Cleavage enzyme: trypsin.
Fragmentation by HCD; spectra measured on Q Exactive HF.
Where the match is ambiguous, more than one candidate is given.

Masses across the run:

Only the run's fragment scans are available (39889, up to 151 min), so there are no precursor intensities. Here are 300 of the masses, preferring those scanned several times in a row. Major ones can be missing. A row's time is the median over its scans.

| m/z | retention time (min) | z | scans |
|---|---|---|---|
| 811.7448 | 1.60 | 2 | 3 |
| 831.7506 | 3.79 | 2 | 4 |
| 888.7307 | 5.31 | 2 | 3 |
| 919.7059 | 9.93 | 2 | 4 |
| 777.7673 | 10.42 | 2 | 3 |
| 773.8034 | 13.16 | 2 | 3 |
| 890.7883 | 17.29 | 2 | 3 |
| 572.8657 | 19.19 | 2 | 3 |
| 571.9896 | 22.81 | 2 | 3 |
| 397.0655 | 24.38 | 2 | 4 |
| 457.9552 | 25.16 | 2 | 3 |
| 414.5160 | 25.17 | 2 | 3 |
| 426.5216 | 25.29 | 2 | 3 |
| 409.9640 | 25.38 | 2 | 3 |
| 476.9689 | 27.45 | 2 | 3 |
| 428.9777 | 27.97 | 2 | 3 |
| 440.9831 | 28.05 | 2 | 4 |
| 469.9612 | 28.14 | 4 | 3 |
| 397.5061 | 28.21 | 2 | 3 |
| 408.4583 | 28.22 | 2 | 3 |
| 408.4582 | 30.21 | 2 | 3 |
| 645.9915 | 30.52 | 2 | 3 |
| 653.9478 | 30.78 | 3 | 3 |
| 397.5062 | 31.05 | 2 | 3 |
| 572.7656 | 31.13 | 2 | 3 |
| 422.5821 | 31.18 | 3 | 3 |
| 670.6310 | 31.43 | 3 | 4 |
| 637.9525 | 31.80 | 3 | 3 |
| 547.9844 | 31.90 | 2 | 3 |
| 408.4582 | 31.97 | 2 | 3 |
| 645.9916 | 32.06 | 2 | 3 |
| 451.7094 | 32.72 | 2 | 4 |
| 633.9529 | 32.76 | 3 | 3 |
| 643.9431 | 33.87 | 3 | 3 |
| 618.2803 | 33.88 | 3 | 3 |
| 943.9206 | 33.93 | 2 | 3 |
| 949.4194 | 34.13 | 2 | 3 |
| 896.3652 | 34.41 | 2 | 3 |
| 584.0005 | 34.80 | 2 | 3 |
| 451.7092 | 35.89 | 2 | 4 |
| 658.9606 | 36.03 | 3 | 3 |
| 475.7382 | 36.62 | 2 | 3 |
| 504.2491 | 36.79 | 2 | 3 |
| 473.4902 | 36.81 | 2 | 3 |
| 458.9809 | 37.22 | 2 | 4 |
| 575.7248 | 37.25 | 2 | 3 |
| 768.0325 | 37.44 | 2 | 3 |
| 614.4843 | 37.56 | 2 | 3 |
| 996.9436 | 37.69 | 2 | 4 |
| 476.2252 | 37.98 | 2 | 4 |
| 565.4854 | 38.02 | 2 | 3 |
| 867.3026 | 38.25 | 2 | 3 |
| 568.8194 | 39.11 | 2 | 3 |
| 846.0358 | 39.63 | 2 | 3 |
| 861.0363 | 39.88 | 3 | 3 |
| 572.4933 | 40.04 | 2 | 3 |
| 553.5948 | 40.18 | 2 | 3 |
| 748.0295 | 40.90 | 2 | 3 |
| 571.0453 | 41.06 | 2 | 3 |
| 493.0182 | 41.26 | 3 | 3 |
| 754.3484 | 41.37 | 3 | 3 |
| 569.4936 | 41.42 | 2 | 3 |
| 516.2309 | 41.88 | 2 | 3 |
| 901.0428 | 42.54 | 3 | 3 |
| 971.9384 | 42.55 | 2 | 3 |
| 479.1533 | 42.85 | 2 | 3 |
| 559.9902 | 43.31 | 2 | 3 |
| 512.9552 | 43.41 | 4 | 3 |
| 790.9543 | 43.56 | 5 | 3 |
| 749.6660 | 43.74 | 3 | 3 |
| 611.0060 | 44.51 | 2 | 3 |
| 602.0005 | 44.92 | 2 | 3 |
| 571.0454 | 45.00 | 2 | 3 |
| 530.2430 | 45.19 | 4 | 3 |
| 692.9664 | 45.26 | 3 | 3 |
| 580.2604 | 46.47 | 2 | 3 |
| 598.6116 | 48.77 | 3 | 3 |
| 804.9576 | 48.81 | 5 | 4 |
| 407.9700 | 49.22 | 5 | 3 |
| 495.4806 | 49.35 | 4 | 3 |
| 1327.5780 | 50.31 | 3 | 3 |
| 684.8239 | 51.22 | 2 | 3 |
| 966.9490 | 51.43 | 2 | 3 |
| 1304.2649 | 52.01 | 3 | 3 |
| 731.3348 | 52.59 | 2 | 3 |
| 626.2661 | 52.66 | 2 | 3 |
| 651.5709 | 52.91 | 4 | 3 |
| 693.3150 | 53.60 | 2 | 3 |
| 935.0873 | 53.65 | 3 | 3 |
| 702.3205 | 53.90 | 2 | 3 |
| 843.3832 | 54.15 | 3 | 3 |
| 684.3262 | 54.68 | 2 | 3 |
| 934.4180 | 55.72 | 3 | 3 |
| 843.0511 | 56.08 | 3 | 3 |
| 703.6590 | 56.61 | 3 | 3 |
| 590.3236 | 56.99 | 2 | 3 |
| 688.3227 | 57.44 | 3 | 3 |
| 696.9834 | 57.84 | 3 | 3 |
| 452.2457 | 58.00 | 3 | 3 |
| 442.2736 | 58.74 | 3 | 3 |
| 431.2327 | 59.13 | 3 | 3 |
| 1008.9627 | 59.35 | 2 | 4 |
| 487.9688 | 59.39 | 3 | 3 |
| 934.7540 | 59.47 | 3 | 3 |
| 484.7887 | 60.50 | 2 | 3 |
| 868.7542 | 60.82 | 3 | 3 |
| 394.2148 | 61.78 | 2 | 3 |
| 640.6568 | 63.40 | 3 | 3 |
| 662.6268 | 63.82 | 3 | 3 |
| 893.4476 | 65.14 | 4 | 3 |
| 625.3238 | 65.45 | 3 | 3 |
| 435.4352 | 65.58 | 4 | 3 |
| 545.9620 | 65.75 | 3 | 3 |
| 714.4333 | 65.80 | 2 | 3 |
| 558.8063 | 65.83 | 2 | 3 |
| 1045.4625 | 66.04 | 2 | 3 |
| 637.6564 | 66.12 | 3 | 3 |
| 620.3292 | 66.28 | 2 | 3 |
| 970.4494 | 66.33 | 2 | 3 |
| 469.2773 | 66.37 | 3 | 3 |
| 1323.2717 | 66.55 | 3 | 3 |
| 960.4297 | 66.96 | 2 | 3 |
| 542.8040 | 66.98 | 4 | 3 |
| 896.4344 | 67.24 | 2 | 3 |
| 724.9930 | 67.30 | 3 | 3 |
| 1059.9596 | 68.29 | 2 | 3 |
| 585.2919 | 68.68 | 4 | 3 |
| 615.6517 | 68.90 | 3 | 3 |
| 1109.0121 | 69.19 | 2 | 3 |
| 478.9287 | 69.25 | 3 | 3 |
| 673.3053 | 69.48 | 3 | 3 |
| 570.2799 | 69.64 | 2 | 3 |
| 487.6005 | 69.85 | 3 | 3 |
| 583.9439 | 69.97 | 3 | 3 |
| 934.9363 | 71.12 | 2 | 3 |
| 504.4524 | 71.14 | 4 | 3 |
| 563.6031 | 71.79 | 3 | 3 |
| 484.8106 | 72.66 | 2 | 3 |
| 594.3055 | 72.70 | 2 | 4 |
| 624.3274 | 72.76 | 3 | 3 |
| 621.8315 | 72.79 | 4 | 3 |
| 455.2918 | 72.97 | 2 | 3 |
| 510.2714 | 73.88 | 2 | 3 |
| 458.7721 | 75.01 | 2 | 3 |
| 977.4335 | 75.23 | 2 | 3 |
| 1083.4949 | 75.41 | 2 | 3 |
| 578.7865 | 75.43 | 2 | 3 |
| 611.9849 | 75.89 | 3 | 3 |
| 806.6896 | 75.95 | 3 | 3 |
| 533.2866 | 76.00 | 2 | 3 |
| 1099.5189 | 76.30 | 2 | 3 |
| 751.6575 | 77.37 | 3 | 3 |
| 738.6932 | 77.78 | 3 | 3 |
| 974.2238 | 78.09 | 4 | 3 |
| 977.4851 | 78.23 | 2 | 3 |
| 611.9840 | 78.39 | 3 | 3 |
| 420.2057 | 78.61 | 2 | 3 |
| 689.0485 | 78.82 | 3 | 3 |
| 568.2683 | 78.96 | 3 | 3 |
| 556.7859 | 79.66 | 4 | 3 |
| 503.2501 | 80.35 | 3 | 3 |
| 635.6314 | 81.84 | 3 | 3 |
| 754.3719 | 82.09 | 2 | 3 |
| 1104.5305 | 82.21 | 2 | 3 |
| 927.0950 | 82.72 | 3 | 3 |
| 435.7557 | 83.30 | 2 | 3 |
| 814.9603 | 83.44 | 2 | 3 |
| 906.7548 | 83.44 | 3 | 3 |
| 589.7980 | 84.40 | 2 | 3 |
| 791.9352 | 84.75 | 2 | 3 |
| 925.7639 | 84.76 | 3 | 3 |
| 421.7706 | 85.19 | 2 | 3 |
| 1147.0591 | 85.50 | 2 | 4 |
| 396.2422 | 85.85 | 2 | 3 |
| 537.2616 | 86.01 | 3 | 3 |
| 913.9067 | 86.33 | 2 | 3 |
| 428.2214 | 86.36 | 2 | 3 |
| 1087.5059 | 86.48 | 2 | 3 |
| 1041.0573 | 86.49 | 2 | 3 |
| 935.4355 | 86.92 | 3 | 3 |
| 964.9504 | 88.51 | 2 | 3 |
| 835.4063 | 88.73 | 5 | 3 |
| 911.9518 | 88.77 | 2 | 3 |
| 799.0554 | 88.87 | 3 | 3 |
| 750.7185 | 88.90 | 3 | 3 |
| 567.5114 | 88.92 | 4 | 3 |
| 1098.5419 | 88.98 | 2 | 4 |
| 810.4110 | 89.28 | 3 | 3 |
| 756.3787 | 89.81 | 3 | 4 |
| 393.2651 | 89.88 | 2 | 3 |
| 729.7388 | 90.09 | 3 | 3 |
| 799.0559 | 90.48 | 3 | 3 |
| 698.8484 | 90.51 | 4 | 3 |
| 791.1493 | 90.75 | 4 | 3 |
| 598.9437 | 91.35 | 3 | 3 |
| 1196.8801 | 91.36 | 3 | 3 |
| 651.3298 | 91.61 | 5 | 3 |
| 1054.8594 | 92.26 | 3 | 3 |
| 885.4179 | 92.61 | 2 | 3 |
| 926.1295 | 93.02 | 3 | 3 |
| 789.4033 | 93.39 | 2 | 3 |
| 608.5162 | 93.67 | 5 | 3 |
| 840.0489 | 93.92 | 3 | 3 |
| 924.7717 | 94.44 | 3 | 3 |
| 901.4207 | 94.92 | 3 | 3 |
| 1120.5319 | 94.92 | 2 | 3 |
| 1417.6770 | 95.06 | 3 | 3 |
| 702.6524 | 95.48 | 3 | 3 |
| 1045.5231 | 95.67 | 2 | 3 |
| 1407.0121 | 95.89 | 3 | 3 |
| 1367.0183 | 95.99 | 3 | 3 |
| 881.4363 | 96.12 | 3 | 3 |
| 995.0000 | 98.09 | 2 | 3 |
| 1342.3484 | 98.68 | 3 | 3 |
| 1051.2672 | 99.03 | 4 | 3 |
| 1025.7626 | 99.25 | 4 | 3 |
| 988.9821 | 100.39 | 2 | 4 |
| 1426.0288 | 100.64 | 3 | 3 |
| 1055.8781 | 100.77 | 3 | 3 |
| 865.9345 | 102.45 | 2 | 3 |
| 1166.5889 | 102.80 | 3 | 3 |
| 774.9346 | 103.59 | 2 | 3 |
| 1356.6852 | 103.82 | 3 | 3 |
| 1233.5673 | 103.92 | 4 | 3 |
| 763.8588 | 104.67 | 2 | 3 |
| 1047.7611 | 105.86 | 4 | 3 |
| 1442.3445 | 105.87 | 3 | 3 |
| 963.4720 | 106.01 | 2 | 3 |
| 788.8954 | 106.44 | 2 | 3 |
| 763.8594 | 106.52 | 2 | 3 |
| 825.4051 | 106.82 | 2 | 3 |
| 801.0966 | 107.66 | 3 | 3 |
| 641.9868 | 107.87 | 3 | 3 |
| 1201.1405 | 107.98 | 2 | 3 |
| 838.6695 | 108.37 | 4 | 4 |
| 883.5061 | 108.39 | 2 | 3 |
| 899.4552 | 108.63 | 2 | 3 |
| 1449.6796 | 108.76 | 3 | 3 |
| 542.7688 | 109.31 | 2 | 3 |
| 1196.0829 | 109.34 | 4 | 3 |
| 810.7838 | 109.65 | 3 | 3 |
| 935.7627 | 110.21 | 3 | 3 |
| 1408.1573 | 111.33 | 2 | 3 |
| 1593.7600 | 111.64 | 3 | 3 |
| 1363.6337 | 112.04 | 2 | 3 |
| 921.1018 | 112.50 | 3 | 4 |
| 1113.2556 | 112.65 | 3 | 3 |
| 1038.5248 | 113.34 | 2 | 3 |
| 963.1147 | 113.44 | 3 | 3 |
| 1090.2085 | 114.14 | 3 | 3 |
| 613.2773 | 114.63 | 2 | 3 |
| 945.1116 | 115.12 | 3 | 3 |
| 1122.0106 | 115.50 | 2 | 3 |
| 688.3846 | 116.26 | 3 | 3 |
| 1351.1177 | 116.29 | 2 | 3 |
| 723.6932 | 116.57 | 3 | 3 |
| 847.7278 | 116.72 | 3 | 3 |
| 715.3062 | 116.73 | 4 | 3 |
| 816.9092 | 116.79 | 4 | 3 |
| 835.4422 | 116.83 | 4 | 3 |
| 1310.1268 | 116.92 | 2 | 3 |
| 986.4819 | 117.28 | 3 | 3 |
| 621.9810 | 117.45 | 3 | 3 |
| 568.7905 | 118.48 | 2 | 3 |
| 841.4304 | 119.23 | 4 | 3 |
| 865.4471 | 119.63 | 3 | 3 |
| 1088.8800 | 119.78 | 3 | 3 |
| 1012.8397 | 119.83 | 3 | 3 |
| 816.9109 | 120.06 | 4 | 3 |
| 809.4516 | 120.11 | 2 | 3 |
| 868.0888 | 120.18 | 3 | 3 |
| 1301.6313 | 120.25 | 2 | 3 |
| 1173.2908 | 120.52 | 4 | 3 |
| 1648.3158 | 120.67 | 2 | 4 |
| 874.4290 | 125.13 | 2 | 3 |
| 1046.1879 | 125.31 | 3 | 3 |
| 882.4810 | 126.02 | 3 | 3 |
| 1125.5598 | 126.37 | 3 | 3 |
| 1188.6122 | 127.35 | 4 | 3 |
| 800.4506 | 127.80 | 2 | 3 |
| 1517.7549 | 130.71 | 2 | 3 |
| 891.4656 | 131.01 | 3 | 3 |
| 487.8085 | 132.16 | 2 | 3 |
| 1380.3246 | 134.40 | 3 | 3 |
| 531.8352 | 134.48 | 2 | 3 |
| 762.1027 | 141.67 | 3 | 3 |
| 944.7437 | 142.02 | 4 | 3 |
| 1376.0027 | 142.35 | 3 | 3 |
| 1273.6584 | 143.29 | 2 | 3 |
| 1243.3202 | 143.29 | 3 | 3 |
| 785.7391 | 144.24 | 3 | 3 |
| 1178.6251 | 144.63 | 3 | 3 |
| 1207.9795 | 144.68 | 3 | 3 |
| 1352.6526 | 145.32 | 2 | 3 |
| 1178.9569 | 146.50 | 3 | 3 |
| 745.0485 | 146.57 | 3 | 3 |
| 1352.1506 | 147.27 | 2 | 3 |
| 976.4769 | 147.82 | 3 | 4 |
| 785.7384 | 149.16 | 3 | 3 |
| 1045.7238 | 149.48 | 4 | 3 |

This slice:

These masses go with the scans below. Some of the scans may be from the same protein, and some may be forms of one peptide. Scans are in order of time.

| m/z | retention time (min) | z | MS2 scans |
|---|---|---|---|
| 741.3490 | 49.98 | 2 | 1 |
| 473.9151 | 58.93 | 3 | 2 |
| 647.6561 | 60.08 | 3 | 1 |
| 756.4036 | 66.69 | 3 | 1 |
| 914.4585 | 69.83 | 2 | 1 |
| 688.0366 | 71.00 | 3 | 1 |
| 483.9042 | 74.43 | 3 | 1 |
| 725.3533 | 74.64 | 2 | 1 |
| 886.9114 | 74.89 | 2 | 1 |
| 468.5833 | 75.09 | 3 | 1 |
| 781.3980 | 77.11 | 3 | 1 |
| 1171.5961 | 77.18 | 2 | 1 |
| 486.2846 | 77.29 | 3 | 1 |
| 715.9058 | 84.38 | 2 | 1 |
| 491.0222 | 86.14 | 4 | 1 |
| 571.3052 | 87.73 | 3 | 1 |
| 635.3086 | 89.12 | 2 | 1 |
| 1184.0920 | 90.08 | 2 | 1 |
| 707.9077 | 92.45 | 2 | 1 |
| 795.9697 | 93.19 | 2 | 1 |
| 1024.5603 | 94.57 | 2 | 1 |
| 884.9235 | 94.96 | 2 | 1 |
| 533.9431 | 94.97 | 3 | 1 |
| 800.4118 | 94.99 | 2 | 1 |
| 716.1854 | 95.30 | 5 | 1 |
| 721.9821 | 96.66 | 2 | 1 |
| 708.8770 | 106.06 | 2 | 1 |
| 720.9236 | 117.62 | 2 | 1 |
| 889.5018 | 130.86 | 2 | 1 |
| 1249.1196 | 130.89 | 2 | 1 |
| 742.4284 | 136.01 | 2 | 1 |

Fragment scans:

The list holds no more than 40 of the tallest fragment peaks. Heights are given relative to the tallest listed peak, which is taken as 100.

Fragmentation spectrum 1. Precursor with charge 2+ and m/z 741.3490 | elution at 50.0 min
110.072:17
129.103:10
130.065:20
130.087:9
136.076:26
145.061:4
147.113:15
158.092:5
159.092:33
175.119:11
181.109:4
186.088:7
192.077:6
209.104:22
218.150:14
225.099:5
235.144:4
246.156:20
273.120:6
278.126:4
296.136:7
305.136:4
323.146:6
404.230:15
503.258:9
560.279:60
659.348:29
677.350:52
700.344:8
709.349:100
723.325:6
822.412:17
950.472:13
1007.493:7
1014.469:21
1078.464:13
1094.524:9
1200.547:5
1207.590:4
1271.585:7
Peak assignments:
147.113 y1 +K
218.150 y2 +A
404.230 y3 +W
1078.464 b9
129.103 y1-H2O
130.087 y1-NH3
700.344 y6-H2O
1014.469 b9-CH4SO
1200.547 b10-CH4SO
1271.585 b11-CH4SO
709.349 precursor-CH4SO^2
159.092 imm(W)
Assignment: RM[+15.9949]AEM[+15.9949]IQADWAK
Confidence in the match: probable, 90%
Alternatives: -

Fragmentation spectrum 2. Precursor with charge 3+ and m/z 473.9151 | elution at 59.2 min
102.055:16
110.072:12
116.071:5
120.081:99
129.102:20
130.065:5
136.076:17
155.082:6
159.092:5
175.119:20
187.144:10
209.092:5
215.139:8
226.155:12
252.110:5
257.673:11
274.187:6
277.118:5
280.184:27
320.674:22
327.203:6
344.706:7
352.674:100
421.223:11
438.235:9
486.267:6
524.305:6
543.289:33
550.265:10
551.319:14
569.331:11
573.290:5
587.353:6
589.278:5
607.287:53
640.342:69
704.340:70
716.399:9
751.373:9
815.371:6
Peak assignments:
175.119 y1 +R
274.187 y2 +V
421.223 y3 +M[+15.9949]
550.265 y4 +E
607.287 y5 +G
704.340 y6 +P
352.674 y6^2
226.155 b2 +PK
327.203 b3 +T
587.353 b5 +LF
716.399 b6 +E
486.267 y4-CH4SO
543.289 y5-CH4SO
589.278 y5-H2O
640.342 y6-CH4SO
320.674 y6-CH4SO^2
815.371 y7-H2O
155.082 internal PG
187.144 internal TL-CO
215.139 internal TL
277.118 internal FE
102.055 imm(E)
120.081 imm(F)
Assignment: PKTLFEPGEM[+15.9949]VR
Confidence in the match: confident, 99%
Alternatives: -

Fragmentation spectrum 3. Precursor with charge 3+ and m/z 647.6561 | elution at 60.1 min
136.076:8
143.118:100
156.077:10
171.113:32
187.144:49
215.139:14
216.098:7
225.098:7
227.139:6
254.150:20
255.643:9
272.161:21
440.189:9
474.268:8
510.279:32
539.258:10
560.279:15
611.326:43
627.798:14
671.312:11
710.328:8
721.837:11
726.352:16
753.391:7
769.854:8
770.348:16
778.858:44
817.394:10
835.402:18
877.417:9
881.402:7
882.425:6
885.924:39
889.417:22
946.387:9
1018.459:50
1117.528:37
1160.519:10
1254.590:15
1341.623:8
Peak assignments:
156.077 y1 +H
510.279 y4 +PTR
255.643 y4^2
611.326 y5 +T
726.352 y6 +D
889.417 y7 +Y
1018.459 y8 +E
1117.528 y9 +V
1254.590 y10 +H
627.798 y10^2
1341.623 y11 +S
671.312 y11^2
721.837 y12^2 +T
778.858 y13^2 +N
835.402 y14^2 +I
885.924 y15^2 +T
171.113 b2 +GI
272.161 b3 +T
769.854 y13-H2O^2
770.348 y13-NH3^2
877.417 y15-NH3^2
254.150 b3-H2O
143.118 a2
187.144 internal IT-CO
215.139 internal IT
216.098 internal NT
225.098 internal SH
440.189 internal NTSH
136.076 imm(Y)
Assignment: GITINTSHVEYDTPTRH
Confidence in the match: confident, 99%
Alternatives: -

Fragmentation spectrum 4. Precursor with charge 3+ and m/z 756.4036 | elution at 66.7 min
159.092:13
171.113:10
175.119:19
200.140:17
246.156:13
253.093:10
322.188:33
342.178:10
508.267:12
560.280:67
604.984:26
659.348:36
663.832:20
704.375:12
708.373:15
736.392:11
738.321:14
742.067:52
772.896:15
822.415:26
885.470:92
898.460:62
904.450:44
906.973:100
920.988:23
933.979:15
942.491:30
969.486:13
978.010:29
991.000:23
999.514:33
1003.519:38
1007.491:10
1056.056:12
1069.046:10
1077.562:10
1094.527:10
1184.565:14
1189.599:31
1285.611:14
Peak assignments:
175.119 y1 +R
708.373 y5
772.896 y12^2
906.973 y14^2 +PK[+43.0058]
942.491 y15^2 +A
999.514 y16^2 +N
1077.562 y18^2 +GV
171.113 b2 +IG
898.460 y14-NH3^2
933.979 y15-NH3^2
991.000 y16-NH3^2
1069.046 y18-NH3^2
342.178 internal GVNA
Assignment: IGVNAPK[+43.0058]EVSVHREEIYQR
Confidence in the match: unlikely, 35%
Alternatives: -

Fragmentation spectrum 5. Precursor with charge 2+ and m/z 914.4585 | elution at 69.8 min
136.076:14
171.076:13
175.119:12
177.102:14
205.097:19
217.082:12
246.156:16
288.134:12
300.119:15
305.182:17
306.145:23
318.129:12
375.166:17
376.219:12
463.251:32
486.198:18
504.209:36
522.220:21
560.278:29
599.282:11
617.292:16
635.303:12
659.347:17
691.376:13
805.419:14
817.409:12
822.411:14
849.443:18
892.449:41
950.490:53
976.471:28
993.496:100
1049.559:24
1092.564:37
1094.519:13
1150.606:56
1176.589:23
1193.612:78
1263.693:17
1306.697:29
Peak assignments:
305.182 y3 +SAK
376.219 y4 +A
463.251 y5 +S
691.376 y7 +GK[+43.0058]
805.419 y8 +N
892.449 y9 +S
993.496 y10 +T
1092.564 y11 +V
1193.612 y12 +T
1306.697 y13 +I
205.097 b2 +GF
306.145 b3 +T
522.220 b5 +SE
635.303 b6 +I
976.471 y10-NH3
1176.589 y12-NH3
288.134 b3-H2O
375.166 b4-H2O
504.209 b5-H2O
617.292 b6-H2O
817.409 b8-H2O
177.102 a2
217.082 internal SE
300.119 internal TSE-H2O
318.129 internal TSE
Assignment: GFTSEITVTSNGK[+43.0058]SASAK
Confidence in the match: probable, 90%
Alternatives: -

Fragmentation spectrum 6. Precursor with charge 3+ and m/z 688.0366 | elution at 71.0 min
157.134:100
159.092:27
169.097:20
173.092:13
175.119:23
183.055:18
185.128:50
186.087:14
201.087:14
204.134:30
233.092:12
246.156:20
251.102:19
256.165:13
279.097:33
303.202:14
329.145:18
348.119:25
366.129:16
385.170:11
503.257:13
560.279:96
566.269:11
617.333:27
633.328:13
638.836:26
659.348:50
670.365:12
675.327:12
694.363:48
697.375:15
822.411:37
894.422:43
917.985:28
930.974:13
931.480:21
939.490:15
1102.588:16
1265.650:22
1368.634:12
Peak assignments:
204.134 y2 +GK
303.202 y3 +V
1102.588 y12
1265.650 y13 +Y
633.328 y13^2
939.490 y18^2
185.128 b2 +AI
256.165 b3 +A
930.974 y18-NH3^2
157.134 a2
329.145 internal AEQ
931.480 y18-NH3^2 M+1
Assignment: AIAEQLK[+43.0058]YTGNKDAAAAVGK
Confidence in the match: unlikely, 25%
Alternatives: -

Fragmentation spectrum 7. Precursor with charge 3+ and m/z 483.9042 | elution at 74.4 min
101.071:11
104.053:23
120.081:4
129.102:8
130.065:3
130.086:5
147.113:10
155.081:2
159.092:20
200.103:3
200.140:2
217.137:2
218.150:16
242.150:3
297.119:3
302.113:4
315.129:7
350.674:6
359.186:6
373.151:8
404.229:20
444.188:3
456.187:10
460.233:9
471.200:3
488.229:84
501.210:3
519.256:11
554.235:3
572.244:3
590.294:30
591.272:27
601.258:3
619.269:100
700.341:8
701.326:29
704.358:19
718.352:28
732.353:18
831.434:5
Relative to scan 1, the neutral mass is about 31.99 Da lighter. Recurring here: scan 1's y1, y2 and y3.
Peak assignments:
147.113 y1 +K
218.150 y2 +A
404.229 y3 +W
519.256 y4 +D
590.294 y5 +A
718.352 y6 +Q
831.434 y7 +I
359.186 b3 +RMA
488.229 b4 +E
619.269 b5 +M
732.353 b6 +I
129.102 y1-H2O
130.086 y1-NH3
200.140 y2-H2O
700.341 y6-H2O
701.326 y6-NH3
350.674 y6-H2O^2
471.200 b4-NH3
601.258 b5-H2O
460.233 a4
591.272 a5
704.358 a6
200.103 internal QA
242.150 internal IQ
302.113 internal DW
315.129 internal QAD
373.151 internal ADW
444.188 internal ADWA
501.210 internal QADW
101.071 imm(Q)
104.053 imm(M)
159.092 imm(W)
Assignment: RMAEMIQADWAK
Confidence in the match: confident, 99%
Alternatives: -

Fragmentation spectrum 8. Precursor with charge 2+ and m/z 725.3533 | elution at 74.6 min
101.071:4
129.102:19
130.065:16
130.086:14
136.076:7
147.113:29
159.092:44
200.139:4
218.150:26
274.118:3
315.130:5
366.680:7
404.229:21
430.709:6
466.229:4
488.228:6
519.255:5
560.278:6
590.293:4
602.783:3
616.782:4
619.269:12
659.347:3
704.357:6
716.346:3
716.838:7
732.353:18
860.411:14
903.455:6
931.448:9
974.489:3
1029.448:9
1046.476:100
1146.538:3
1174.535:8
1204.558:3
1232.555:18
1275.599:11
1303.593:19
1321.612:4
Same neutral mass as scan 7, at another charge and at about the same time. The peaks in common include that scan's b4, b5, b6, y1, y2, y3, y4 and y5.
Peak assignments:
147.113 y1 +K
218.150 y2 +A
404.229 y3 +W
519.255 y4 +D
590.293 y5 +A
488.228 b4
619.269 b5 +M
732.353 b6 +I
366.680 b6^2
860.411 b7 +Q
430.709 b7^2
931.448 b8 +A
466.229 b8^2
1046.476 b9 +D
1232.555 b10 +W
616.782 b10^2
1303.593 b11 +A
129.102 y1-H2O
130.086 y1-NH3
200.139 y2-H2O
1029.448 b9-NH3
704.357 a6
903.455 a8
1204.558 a10
1275.599 a11
716.346 precursor-H2O^2
716.838 precursor-NH3^2
315.130 internal QAD
101.071 imm(Q)
159.092 imm(W)
Assignment: RMAEMIQADWAK
Confidence in the match: confident, 99%
Alternatives: -

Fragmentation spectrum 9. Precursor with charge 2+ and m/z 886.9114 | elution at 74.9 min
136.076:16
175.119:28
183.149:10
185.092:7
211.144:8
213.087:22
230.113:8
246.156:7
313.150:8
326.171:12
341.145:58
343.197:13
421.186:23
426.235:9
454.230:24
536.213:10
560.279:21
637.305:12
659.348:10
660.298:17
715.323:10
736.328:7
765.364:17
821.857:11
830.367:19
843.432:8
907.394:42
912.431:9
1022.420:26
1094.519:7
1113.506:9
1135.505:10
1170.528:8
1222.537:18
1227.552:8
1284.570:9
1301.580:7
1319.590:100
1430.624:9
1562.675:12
Peak assignments:
175.119 y1 +R
421.186 y3 +MD
536.213 y4 +D
736.328 y6 +TV
907.394 y8 +GN
1022.420 y9 +D
1135.505 y10 +L
1222.537 y11 +S
1319.590 y12 +P
660.298 y12^2
1562.675 y14 +DQ
830.367 y15^2 +P
211.144 b2 +IP
326.171 b3 +D
454.230 b4 +Q
1301.580 y12-H2O
1430.624 y13-NH3
715.323 y13-H2O^2
821.857 y15-NH3^2
183.149 a2
426.235 a4
185.092 internal PS
213.087 internal PD
313.150 internal QPS
341.145 internal PDQ
Assignment: IPDQPSLDGNTVDMDR
Confidence in the match: confident, 99%
Alternatives: -

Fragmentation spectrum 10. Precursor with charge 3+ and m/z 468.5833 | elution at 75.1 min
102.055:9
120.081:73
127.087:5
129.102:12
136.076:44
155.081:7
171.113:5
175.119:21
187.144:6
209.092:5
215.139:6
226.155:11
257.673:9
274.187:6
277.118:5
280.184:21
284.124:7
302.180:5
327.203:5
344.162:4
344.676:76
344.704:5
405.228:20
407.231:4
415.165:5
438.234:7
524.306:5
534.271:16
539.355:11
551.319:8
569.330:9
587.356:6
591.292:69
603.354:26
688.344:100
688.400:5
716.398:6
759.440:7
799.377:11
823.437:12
Relative to scan 2, this peptide measures about 16.00 Da lighter. The peaks in common include scan 2's b2, b3, b5, b6, y1 and y2. Shifted by that mass, divided by the ion's charge: scan 2's y3 to 405.228, y4 to 534.271, y5 to 591.292, y6 to 688.344, y6^2 to 344.676.
Peak assignments:
175.119 y1 +R
274.187 y2 +V
405.228 y3 +M
534.271 y4 +E
591.292 y5 +G
688.344 y6 +P
344.676 y6^2
226.155 b2 +PK
327.203 b3 +T
587.356 b5 +LF
716.398 b6 +E
407.231 b7^2 +P
799.377 y7-H2O
688.400 a6
127.087 internal PG-CO
155.081 internal PG
187.144 internal TL-CO
215.139 internal TL
277.118 internal FE
284.124 internal EPG
415.165 internal PGEM
102.055 imm(E)
120.081 imm(F)
Assignment: PKTLFEPGEMVR
Confidence in the match: confident, 99%
Alternatives: -

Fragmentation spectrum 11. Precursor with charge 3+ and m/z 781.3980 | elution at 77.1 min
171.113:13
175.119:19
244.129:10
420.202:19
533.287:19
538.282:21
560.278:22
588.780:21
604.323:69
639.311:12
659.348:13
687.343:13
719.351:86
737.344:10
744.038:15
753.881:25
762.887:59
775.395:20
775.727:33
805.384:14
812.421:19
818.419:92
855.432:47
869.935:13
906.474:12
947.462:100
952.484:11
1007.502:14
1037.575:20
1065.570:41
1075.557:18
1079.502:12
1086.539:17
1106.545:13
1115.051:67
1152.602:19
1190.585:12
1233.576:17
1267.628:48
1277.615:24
Peak assignments:
175.119 y1 +R
420.202 y3 +MN
533.287 y4 +I
604.323 y5 +A
719.351 y6 +D
818.419 y7 +V
947.462 y8 +E
1075.557 y9 +K
538.282 y9^2
1190.585 y10 +D
1277.615 y11 +S
639.311 y11^2
906.474 y16^2
1007.502 y18^2 +SD
1086.539 y20^2 +GT
1115.051 y21^2 +G
171.113 b2 +IG
687.343 b7
855.432 b9 +PA
952.484 b10 +P
1065.570 b11 +I
1152.602 b12 +S
1267.628 b13 +D
762.887 b15^2 +KE
812.421 b16^2 +V
869.935 b17^2 +D
1106.545 y21-NH3^2
753.881 b15-H2O^2
659.348 a7
1037.575 a11
775.395 precursor-H2O^3
775.727 precursor-NH3^3
244.129 internal DK
Assignment: IGGTSDRPAPISDKEVDAIMNR
Confidence in the match: confident, 99%
Alternatives: -

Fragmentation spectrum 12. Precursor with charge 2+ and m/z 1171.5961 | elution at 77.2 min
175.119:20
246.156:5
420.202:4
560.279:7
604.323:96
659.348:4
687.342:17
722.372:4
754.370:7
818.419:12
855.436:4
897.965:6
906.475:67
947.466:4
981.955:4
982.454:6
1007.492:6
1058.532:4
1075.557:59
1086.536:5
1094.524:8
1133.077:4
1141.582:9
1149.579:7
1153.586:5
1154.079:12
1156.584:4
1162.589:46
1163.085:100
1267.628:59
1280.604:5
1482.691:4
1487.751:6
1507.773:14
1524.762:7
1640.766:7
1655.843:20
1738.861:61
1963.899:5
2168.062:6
The same neutral mass as scan 11, at another charge and at about the same time. Shared peaks include that scan's y1, y3, y5, y7, y8, y9, y16^2 and y20^2.
Peak assignments:
175.119 y1 +R
420.202 y3 +MN
604.323 y5 +AI
818.419 y7 +VD
947.466 y8 +E
1075.557 y9 +K
1487.751 y13
1655.843 y15 +PA
906.475 y16^2 +R
1086.536 y20^2
687.342 b7
855.436 b9 +PA
1267.628 b13
1524.762 b15 +KE
1738.861 b17 +VD
2168.062 b21
1058.532 y9-NH3
897.965 y16-NH3^2
754.370 b15-NH3^2
659.348 a7
1162.589 precursor-H2O^2
1163.085 precursor-NH3^2
Assignment: IGGTSDRPAPISDKEVDAIMNR
Confidence in the match: confident, 99%
Alternatives: -

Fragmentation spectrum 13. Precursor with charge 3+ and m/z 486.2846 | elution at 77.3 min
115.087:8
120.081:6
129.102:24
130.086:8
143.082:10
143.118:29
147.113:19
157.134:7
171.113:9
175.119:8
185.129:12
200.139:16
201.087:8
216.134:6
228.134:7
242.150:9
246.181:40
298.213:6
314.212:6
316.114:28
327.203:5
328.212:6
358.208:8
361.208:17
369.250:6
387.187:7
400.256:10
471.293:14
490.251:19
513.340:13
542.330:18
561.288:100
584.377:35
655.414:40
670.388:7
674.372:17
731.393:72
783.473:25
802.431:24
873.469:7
Peak assignments:
147.113 y1 +K
246.181 y2 +V
361.208 y3 +N[+0.9840]
490.251 y4 +E
561.288 y5 +A
674.372 y6 +I
731.393 y7 +G
802.431 y8 +A
873.469 y9 +A
216.134 b2 +SK
400.256 b4 +AI
513.340 b5 +L
584.377 b6 +A
655.414 b7 +A
328.212 b7^2
783.473 b9 +AG
129.102 y1-H2O
130.086 y1-NH3
115.087 internal AA-CO
143.082 internal AA
143.118 internal GI-CO
157.134 internal AI-CO
171.113 internal GI
185.129 internal AI
200.139 internal KA
201.087 internal AE
242.150 internal AGI
298.213 internal AIL
316.114 internal AEN[+0.9840]
327.203 internal LAAA
369.250 internal AILA
Assignment: SKAILAAAGIAEN[+0.9840]VK
Confidence in the match: confident, 99%
Alternatives: -

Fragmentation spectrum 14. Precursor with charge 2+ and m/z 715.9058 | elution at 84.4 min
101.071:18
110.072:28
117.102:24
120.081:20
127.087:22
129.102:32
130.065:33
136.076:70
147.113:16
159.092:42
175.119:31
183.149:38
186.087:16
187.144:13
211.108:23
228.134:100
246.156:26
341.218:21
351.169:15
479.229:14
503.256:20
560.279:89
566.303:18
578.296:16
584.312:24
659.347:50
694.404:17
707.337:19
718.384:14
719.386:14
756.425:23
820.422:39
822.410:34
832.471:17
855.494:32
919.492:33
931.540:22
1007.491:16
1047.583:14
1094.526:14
Peak assignments:
147.113 y1 +K
351.169 y3 +GM[+15.9949]
479.229 y4 +Q
578.296 y5 +V
707.337 y6 +E
820.422 y7 +L
919.492 y8 +V
228.134 b2 +VQ
341.218 b3 +L
129.102 y1-H2O
756.425 y7-CH4SO
855.494 y8-CH4SO
211.108 b2-NH3
101.071 imm(Q)
Assignment: VQLK[+43.0058]VLEVQGM[+15.9949]K
Confidence in the match: probable, 90%
Alternatives: -

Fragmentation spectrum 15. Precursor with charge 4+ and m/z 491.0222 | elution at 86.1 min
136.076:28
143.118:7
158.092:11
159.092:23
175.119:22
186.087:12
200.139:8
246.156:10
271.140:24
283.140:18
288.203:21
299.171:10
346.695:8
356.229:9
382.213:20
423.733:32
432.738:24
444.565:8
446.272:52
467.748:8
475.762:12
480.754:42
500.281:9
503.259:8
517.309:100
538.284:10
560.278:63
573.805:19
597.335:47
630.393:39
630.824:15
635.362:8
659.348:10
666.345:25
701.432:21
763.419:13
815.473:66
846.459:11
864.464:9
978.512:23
Peak assignments:
175.119 y1 +R
288.203 y2 +L
446.272 y4 +GT
517.309 y5 +A
630.393 y6 +L
701.432 y7 +A
815.473 y8 +N
635.362 b5
346.695 b6^2 +G
763.419 b7 +A
382.213 b7^2
864.464 b8 +T
432.738 b8^2
978.512 b9 +N
538.284 b10^2 +P
573.805 b11^2 +A
630.824 b12^2 +N
666.345 b13^2 +A
444.565 b13^3
158.092 y1-NH3
500.281 y5-NH3
846.459 b8-H2O
423.733 b8-H2O^2
480.754 b9-H2O^2
186.087 internal AN
283.140 internal NPA
299.171 internal NAL
Assignment: HRDLLGATNPANALAGTLR
Confidence in the match: confident, 99%
Alternatives: -

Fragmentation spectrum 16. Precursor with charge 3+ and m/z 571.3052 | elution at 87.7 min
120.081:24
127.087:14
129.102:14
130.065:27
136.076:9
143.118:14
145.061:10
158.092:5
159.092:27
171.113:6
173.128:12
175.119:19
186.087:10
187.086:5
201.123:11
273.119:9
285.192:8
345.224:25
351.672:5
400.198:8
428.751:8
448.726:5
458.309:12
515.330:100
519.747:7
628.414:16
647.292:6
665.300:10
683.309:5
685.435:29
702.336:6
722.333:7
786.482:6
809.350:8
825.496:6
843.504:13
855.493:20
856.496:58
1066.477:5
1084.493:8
Peak assignments:
175.119 y1 +R
345.224 y3 +AV
458.309 y4 +I
515.330 y5 +G
628.414 y6 +L
685.435 y7 +G
786.482 y8 +T
843.504 y9 +G
201.123 b2 +VT
722.333 b6
1084.493 b10
158.092 y1-NH3
825.496 y9-H2O
1066.477 b10-H2O
173.128 a2
143.118 internal GL-CO
171.113 internal GL
120.081 imm(F)
136.076 imm(Y)
Assignment: VTDKDYFGTGLGIAVR
Confidence in the match: confident, 99%
Alternatives: -

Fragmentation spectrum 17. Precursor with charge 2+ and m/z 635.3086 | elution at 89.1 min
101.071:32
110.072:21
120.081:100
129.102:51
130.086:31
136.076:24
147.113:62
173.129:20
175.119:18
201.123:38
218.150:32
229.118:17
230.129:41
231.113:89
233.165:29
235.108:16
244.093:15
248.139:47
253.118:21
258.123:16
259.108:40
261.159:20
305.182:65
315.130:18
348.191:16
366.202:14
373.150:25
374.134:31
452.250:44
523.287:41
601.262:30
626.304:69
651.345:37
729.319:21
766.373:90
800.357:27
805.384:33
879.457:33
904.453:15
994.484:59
Peak assignments:
147.113 y1 +K
218.150 y2 +A
305.182 y3 +S
452.250 y4 +F
523.287 y5 +A
651.345 y6 +Q
766.373 y7 +D
879.457 y8 +L
994.484 y9 +N[+0.9840]
129.102 y1-H2O
130.086 y1-NH3
201.123 y2-NH3
258.123 b2-H2O
259.108 b2-NH3
373.150 b3-H2O
374.134 b3-NH3
601.262 b5-H2O
729.319 b6-H2O
800.357 b7-H2O
101.071 a1
248.139 a2
626.304 precursor-H2O^2
229.118 internal N[+0.9840]L
235.108 internal FS
244.093 internal DQ
315.130 internal DQA
120.081 imm(F)
Assignment: QFN[+0.9840]LDQAFSAK
Confidence in the match: confident, 99%
Alternatives: -

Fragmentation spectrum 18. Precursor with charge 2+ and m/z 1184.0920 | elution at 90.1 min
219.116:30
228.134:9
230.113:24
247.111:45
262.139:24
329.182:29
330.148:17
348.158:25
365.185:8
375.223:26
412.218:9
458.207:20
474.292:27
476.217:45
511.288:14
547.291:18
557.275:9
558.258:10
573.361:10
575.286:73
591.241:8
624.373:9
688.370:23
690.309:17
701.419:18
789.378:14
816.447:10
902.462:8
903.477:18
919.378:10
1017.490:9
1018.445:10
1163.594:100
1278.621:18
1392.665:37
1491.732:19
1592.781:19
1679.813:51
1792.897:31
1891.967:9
Peak assignments:
262.139 y2 +DK
375.223 y3 +I
474.292 y4 +V
573.361 y5 +V
701.419 y6 +Q
816.447 y7 +D
903.477 y8 +S
1163.594 y10 +PY
1278.621 y11 +D
1392.665 y12 +N
1491.732 y13 +V
1592.781 y14 +T
1679.813 y15 +S
1792.897 y16 +I
1891.967 y17 +V
247.111 b2 +M[+15.9949]V
348.158 b3 +T
476.217 b4 +Q
575.286 b5 +V
688.370 b6 +I
330.148 b3-H2O
412.218 b4-CH4SO
458.207 b4-H2O
511.288 b5-CH4SO
557.275 b5-H2O
558.258 b5-NH3
624.373 b6-CH4SO
219.116 a2
547.291 a5
228.134 internal QV
230.113 internal TQ
329.182 internal VTQ
591.241 internal PYSDQ
690.309 internal PYSDQV
Assignment: M[+15.9949]VTQVISTVNDPYSDQVVIDK
Confidence in the match: confident, 99%
Alternatives: -

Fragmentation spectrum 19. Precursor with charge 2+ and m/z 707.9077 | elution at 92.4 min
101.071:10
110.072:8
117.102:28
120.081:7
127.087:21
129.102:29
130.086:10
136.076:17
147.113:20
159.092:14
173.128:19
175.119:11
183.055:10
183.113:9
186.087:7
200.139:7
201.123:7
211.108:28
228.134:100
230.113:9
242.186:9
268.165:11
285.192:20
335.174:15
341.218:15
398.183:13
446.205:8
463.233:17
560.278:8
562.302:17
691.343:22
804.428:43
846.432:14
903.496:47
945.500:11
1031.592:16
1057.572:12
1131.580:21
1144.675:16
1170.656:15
Against scan 14, this peptide measures about 16.00 Da lighter. Recurring here: that scan's b2, b3 and y1. Shifted by that mass: scan 14's y3 to 335.174, y4 to 463.233, y5 to 562.302, y6 to 691.343, y7 to 804.428.
Peak assignments:
147.113 y1 +K
335.174 y3 +GM
463.233 y4 +Q
562.302 y5 +V
691.343 y6 +E
804.428 y7 +L
903.496 y8 +V
228.134 b2 +VQ
341.218 b3 +L
129.102 y1-H2O
130.086 y1-NH3
446.205 y4-NH3
1057.572 y9-NH3
1170.656 y10-NH3
211.108 b2-NH3
200.139 a2
186.087 internal QG
285.192 internal LK[+43.0058]
101.071 imm(Q)
Assignment: VQLK[+43.0058]VLEVQGMK
Confidence in the match: probable, 90%
Alternatives: -

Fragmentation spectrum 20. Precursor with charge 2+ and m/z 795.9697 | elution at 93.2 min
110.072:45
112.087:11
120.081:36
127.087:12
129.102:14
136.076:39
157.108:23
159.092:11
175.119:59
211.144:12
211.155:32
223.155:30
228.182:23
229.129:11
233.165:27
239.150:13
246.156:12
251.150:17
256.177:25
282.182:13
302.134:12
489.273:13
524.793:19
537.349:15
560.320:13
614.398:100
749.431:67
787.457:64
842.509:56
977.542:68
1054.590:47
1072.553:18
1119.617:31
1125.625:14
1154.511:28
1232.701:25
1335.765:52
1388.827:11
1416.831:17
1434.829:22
Peak assignments:
175.119 y1 +R
246.156 y2 +A
614.398 y6
842.509 y8 +ID
1054.590 y10 +PD
1125.625 y11 +A
1335.765 y13 +PL
1434.829 y14 +V
256.177 b2 +RV
537.349 b5 +PLA
749.431 b7 +PD
977.542 b9 +ID
489.273 b9^2
524.793 b10^2 +A
1119.617 b11 +A
1232.701 b12 +I
1416.831 b14 +IA
157.108 y1-H2O
229.129 y2-NH3
239.150 b2-NH3
228.182 a2
1388.827 a14
787.457 precursor-NH3^2
211.144 internal PL
282.182 internal PLA
112.087 imm(R-NH3)
Assignment: RVPLAPDIDAAIIAR
Confidence in the match: confident, 99%
Alternatives: -

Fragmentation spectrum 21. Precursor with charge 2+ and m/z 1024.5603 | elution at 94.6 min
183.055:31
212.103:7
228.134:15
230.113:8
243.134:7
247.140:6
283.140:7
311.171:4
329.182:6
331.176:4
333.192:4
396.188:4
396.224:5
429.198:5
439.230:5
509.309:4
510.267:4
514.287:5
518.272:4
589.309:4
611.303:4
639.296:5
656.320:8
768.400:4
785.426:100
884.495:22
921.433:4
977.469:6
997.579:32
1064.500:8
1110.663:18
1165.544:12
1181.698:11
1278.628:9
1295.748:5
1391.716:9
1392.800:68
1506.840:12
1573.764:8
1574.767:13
Peak assignments:
785.426 y7
884.495 y8 +V
997.579 y9 +L
1110.663 y10 +I
1181.698 y11 +A
1295.748 y12 +N
1392.800 y13 +P
656.320 b6
768.400 y7-NH3
639.296 b6-NH3
921.433 b9-NH3
212.103 internal PN
283.140 internal PNA
396.224 internal GIQP
509.309 internal PNAIL
510.267 internal PQQGV
Assignment: IDEGIQPNAILVPQQGVTR
Confidence in the match: probable, 90%
Alternatives: -

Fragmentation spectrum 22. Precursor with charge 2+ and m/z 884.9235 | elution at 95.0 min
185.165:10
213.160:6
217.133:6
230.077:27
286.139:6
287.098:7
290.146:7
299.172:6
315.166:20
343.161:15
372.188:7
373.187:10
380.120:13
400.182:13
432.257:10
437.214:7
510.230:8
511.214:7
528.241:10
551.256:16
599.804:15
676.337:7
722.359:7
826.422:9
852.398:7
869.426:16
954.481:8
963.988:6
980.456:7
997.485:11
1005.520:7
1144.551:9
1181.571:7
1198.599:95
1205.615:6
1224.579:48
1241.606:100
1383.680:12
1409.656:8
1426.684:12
Peak assignments:
290.146 y2 +RD
437.214 y3 +F
551.256 y4 +N
722.359 y5 +K[+43.0058]
869.426 y6 +F
997.485 y7 +Q
1144.551 y8 +F
1241.606 y9 +P
1426.684 y11 +GQ
230.077 b3 +GGD
343.161 b4 +L
400.182 b5 +G
528.241 b6 +Q
852.398 y6-NH3
980.456 y7-NH3
1224.579 y9-NH3
676.337 y10-H2O^2
1409.656 y11-NH3
510.230 b6-H2O
511.214 b6-NH3
315.166 a4
372.188 a5
286.139 internal GDL
299.172 internal LGQ
373.187 internal QPF
Assignment: GGDLGQPFQFK[+43.0058]NFRD
Confidence in the match: probable, 90%
Alternatives: -

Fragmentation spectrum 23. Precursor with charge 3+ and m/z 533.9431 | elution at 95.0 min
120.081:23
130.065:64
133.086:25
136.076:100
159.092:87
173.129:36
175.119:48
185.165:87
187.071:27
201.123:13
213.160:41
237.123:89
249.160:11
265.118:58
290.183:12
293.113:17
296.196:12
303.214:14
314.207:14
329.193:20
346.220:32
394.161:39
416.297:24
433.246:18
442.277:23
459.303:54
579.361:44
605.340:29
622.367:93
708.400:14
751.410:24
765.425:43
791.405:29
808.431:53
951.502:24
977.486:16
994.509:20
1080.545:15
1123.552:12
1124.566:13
Peak assignments:
175.119 y1 +R
346.220 y2 +K[+43.0058]
459.303 y3 +L
622.367 y4 +Y
751.410 y5 +E
808.431 y6 +G
994.509 y7 +W
1123.552 y8 +E
213.160 b2 +IV
314.207 b3 +T
329.193 y2-NH3
442.277 y3-NH3
605.340 y4-NH3
791.405 y6-NH3
977.486 y7-NH3
296.196 b3-H2O
185.165 a2
173.129 internal VT-CO
187.071 internal GE
201.123 internal VT
237.123 internal TY-CO
265.118 internal TY
293.113 internal YE
394.161 internal TYE
136.076 imm(Y)
159.092 imm(W)
Assignment: IVTYEWGEYLK[+43.0058]R
Confidence in the match: probable, 90%
Alternatives: -

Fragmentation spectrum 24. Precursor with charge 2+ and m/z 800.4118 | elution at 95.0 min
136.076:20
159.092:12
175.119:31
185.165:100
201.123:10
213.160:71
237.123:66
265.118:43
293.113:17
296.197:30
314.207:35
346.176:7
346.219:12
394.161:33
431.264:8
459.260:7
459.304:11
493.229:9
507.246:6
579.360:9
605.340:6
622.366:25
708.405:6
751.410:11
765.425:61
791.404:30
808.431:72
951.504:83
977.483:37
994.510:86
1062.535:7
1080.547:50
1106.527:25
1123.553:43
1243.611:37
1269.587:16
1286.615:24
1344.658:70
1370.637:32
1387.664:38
Same neutral mass as scan 23, at another charge and at about the same time. Recurring here: scan 23's y1, y2, y3, y4, y5, y6, y7 and y8.
Peak assignments:
175.119 y1 +R
346.219 y2 +K[+43.0058]
459.304 y3 +L
622.366 y4 +Y
751.410 y5 +E
808.431 y6 +G
994.510 y7 +W
1123.553 y8 +E
1286.615 y9 +Y
1387.664 y10 +T
213.160 b2 +IV
314.207 b3 +T
605.340 y4-NH3
977.483 y7-NH3
1106.527 y8-NH3
1269.587 y9-NH3
1370.637 y10-NH3
296.197 b3-H2O
459.260 b4-H2O
185.165 a2
791.404 precursor-H2O^2
201.123 internal VT
237.123 internal TY-CO
265.118 internal TY
293.113 internal YE
394.161 internal TYE
493.229 internal VTYE
136.076 imm(Y)
159.092 imm(W)
Assignment: IVTYEWGEYLK[+43.0058]R
Confidence in the match: probable, 90%
Alternatives: -

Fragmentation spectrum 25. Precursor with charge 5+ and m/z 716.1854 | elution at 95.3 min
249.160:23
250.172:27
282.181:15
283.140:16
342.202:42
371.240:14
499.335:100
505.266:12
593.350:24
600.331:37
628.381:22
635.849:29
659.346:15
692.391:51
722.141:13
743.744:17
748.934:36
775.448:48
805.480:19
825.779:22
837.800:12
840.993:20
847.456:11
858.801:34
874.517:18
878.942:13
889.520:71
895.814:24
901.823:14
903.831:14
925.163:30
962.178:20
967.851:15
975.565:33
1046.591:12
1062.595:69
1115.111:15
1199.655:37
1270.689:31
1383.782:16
Peak assignments:
499.335 y4
250.172 y4^2
628.381 y5 +E
825.779 y22^3
858.801 y23^3 +V
925.163 y25^3 +AQ
967.851 y26^3 +Q
342.202 b3 +VEL
505.266 b4 +Y
659.346 b5-NH3
282.181 internal PAL
Assignment: VELYK[+43.0058]QAQVVMHDQAPALIIAHSTVYEPVRK
Confidence in the match: possible, 40%
Alternatives: -

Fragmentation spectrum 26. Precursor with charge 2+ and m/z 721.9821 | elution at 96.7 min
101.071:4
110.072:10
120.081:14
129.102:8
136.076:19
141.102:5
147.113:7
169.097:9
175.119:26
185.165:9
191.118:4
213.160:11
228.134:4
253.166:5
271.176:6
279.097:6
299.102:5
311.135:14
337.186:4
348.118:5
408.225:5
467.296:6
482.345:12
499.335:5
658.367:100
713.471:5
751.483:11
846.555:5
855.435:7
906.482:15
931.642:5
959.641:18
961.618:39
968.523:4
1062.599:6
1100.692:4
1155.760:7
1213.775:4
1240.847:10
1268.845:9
Peak assignments:
175.119 y1 +R
751.483 y7
961.618 y9 +PL
213.160 b2 +IV
482.345 b4 +IR
846.555 b8
959.641 b9 +L
1155.760 b11 +PV
1268.845 b12 +I
271.176 y2-NH3
467.296 y4-NH3
1100.692 y10-NH3
1213.775 y11-NH3
185.165 a2
931.642 a9
1240.847 a12
713.471 precursor-NH3^2
Assignment: IVIRPLPGLPVIR
Confidence in the match: confident, 99%
Alternatives: -

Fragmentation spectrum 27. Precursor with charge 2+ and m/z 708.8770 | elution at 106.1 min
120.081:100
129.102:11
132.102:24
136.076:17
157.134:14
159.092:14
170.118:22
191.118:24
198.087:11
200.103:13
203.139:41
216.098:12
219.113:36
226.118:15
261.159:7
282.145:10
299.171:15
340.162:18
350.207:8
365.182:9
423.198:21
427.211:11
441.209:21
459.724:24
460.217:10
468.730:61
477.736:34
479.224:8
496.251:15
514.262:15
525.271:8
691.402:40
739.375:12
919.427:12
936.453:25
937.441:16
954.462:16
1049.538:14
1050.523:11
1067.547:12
Peak assignments:
132.102 y1 +I
203.139 y2 +A
350.207 y3 +F
200.103 b2 +QA
299.171 b3 +V
514.262 b5 +TN
739.375 b7 +PQ
954.462 b9 +NT
1067.547 b10 +L
282.145 b3-NH3
496.251 b5-H2O
936.453 b9-H2O
937.441 b9-NH3
1049.538 b10-H2O
1050.523 b10-NH3
191.118 internal FA-CO
198.087 internal TN-H2O
216.098 internal TN
219.113 internal FA
226.118 internal PQ
261.159 internal LF
340.162 internal NPQ
441.209 internal TNPQ
120.081 imm(F)
Assignment: QAVTNPQNTLFAI
Confidence in the match: confident, 99%
Alternatives: -

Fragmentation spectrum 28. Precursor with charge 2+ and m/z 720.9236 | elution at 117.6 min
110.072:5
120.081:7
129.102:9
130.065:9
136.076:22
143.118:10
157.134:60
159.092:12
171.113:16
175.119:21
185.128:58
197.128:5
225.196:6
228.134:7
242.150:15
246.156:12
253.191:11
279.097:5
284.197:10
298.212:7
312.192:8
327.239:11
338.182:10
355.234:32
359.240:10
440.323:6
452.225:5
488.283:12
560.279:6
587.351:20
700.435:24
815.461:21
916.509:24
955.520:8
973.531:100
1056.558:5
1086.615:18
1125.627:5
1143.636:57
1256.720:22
Peak assignments:
175.119 y1 +R
246.156 y2 +A
359.240 y3 +I
488.283 y4 +E
587.351 y5 +V
700.435 y6 +I
815.461 y7 +D
916.509 y8 +T
973.531 y9 +G
1086.615 y10 +L
1143.636 y11 +G
1256.720 y12 +L
185.128 b2 +AI
298.212 b3 +L
355.234 b4 +G
955.520 y9-H2O
1125.627 y11-H2O
157.134 a2
327.239 a4
143.118 internal LG-CO
171.113 internal LG
228.134 internal GLG
284.197 internal ILG
Assignment: AILGLGTDIVEIAR
Confidence in the match: confident, 99%
Alternatives: -

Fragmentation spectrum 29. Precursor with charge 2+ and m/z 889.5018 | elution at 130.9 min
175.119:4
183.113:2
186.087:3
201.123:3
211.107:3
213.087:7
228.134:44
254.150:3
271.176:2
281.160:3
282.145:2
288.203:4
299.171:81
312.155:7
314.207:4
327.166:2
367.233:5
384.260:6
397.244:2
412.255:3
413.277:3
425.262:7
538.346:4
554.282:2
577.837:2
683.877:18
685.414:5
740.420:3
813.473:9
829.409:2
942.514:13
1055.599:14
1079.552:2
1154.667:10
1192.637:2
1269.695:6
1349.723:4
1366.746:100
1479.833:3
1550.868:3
Peak assignments:
175.119 y1 +R
288.203 y2 +L
425.262 y3 +H
538.346 y4 +I
685.414 y5 +F
813.473 y6 +Q
942.514 y7 +E
1055.599 y8 +L
1154.667 y9 +V
577.837 y9^2
1269.695 y10 +D
1366.746 y11 +P
683.877 y11^2
1479.833 y12 +L
740.420 y12^2
1550.868 y13 +A
228.134 b2 +LN
299.171 b3 +A
412.255 b4 +L
1349.723 y11-NH3
211.107 b2-NH3
281.160 b3-H2O
282.145 b3-NH3
271.176 a3
384.260 a4
186.087 internal NA
213.087 internal PD
312.155 internal PDV
554.282 internal PDVLE
Assignment: LNALPDVLEQFIHLR
Confidence in the match: confident, 99%
Alternatives: -

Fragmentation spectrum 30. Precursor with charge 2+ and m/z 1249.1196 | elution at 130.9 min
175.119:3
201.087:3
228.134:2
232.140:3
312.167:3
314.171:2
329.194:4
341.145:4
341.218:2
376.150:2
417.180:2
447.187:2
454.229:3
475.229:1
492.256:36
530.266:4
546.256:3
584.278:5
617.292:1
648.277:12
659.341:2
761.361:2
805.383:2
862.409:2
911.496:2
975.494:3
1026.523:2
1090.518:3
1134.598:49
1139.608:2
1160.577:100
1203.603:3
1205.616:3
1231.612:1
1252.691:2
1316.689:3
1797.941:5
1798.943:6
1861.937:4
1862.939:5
Peak assignments:
175.119 y1 +R
232.140 y2 +G
648.277 y6
761.361 y7 +L
862.409 y8 +T
975.494 y9 +L
1090.518 y10 +D
1203.603 y11 +L
1316.689 y12 +I
1861.937 y17
201.087 b2 +EA
314.171 b3 +L
584.278 y6-CH4SO
911.496 y9-CH4SO
1026.523 y10-CH4SO
1139.608 y11-CH4SO
1252.691 y12-CH4SO
1797.941 y17-CH4SO
546.256 b5-H2O
617.292 b6-H2O
1798.943 y17-CH4SO M+1
1862.939 y17 M+1
Assignment: EALYSAPYDAVILDLTLPGM[+15.9949]DGR at M+1
Confidence in the match: likely, 75%
Alternatives: EALYSAPYDAVILDLTLP[+15.9949]GMDGR at M+1 (unlikely, 20%)
Positional isomers that this scan does not fully resolve.

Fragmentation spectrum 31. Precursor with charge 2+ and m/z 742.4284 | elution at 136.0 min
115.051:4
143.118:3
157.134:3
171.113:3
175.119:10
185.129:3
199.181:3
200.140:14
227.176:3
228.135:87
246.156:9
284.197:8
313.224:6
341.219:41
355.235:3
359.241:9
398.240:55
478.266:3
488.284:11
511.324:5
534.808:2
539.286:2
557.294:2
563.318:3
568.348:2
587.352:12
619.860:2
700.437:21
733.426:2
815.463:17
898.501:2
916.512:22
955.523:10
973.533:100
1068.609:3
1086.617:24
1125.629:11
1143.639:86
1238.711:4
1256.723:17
Against scan 28, this peptide measures about 43.01 Da heavier. Recurring here: that scan's y5, y6, y7, y8, y9, y10, y11 and y12. Moved by the same mass: scan 28's b2 to 228.135, b3 to 341.219, b4 to 398.240.
Peak assignments:
175.119 y1 +R
246.156 y2 +A
359.241 y3 +I
488.284 y4 +E
587.352 y5 +V
700.437 y6 +I
815.463 y7 +D
916.512 y8 +T
973.533 y9 +G
1086.617 y10 +L
1143.639 y11 +G
1256.723 y12 +L
115.051 b1 +[+43.0058]-A
228.135 b2 +I
341.219 b3 +L
398.240 b4 +G
511.324 b5 +L
568.348 b6 +G
1238.711 b12
898.501 y8-H2O
955.523 y9-H2O
478.266 y9-H2O^2
1068.609 y10-H2O
534.808 y10-H2O^2
563.318 y11-H2O^2
619.860 y12-H2O^2
200.140 a2
313.224 a3
733.426 precursor-H2O^2
143.118 internal LG-CO
157.134 internal IA-CO
171.113 internal LG
185.129 internal IA
199.181 internal IL-CO
227.176 internal IL
284.197 internal ILG
Assignment: [+43.0058]-AILGLGTDIVEIAR
Confidence in the match: probable, 90%
Alternatives: -

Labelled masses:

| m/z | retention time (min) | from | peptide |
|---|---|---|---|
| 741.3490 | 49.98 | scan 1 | RM[+15.9949]AEM[+15.9949]IQADWAK |
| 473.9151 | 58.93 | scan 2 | PKTLFEPGEM[+15.9949]VR |
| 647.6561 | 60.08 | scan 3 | GITINTSHVEYDTPTRH |
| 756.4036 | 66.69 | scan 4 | IGVNAPK[+43.0058]EVSVHREEIYQR (only a guess) |
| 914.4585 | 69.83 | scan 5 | GFTSEITVTSNGK[+43.0058]SASAK |
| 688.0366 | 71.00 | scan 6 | AIAEQLK[+43.0058]YTGNKDAAAAVGK (only a guess) |
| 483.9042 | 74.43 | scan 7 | RMAEMIQADWAK |
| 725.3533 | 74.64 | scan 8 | RMAEMIQADWAK |
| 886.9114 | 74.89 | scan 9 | IPDQPSLDGNTVDMDR |
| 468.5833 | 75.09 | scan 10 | PKTLFEPGEMVR |
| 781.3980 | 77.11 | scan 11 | IGGTSDRPAPISDKEVDAIMNR |
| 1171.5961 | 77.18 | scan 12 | IGGTSDRPAPISDKEVDAIMNR |
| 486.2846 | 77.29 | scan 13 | SKAILAAAGIAEN[+0.9840]VK |
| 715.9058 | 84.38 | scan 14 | VQLK[+43.0058]VLEVQGM[+15.9949]K |
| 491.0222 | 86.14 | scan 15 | HRDLLGATNPANALAGTLR |
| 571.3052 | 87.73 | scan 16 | VTDKDYFGTGLGIAVR |
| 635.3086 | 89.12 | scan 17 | QFN[+0.9840]LDQAFSAK |
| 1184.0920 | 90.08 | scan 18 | M[+15.9949]VTQVISTVNDPYSDQVVIDK |
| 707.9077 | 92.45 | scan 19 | VQLK[+43.0058]VLEVQGMK |
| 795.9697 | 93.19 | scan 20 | RVPLAPDIDAAIIAR |
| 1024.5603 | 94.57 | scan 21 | IDEGIQPNAILVPQQGVTR |
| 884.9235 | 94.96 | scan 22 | GGDLGQPFQFK[+43.0058]NFRD |
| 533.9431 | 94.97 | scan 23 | IVTYEWGEYLK[+43.0058]R |
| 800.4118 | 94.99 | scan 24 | IVTYEWGEYLK[+43.0058]R |
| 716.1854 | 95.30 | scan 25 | VELYK[+43.0058]QAQVVMHDQAPALIIAHSTVYEPVRK (only a guess) |
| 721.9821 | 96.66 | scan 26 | IVIRPLPGLPVIR |
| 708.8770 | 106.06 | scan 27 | QAVTNPQNTLFAI |
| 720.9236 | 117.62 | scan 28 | AILGLGTDIVEIAR |
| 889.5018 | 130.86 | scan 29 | LNALPDVLEQFIHLR |
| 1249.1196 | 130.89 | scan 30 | EALYSAPYDAVILDLTLPGM[+15.9949]DGR at M+1 (site uncertain) |
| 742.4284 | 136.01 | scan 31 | [+43.0058]-AILGLGTDIVEIAR |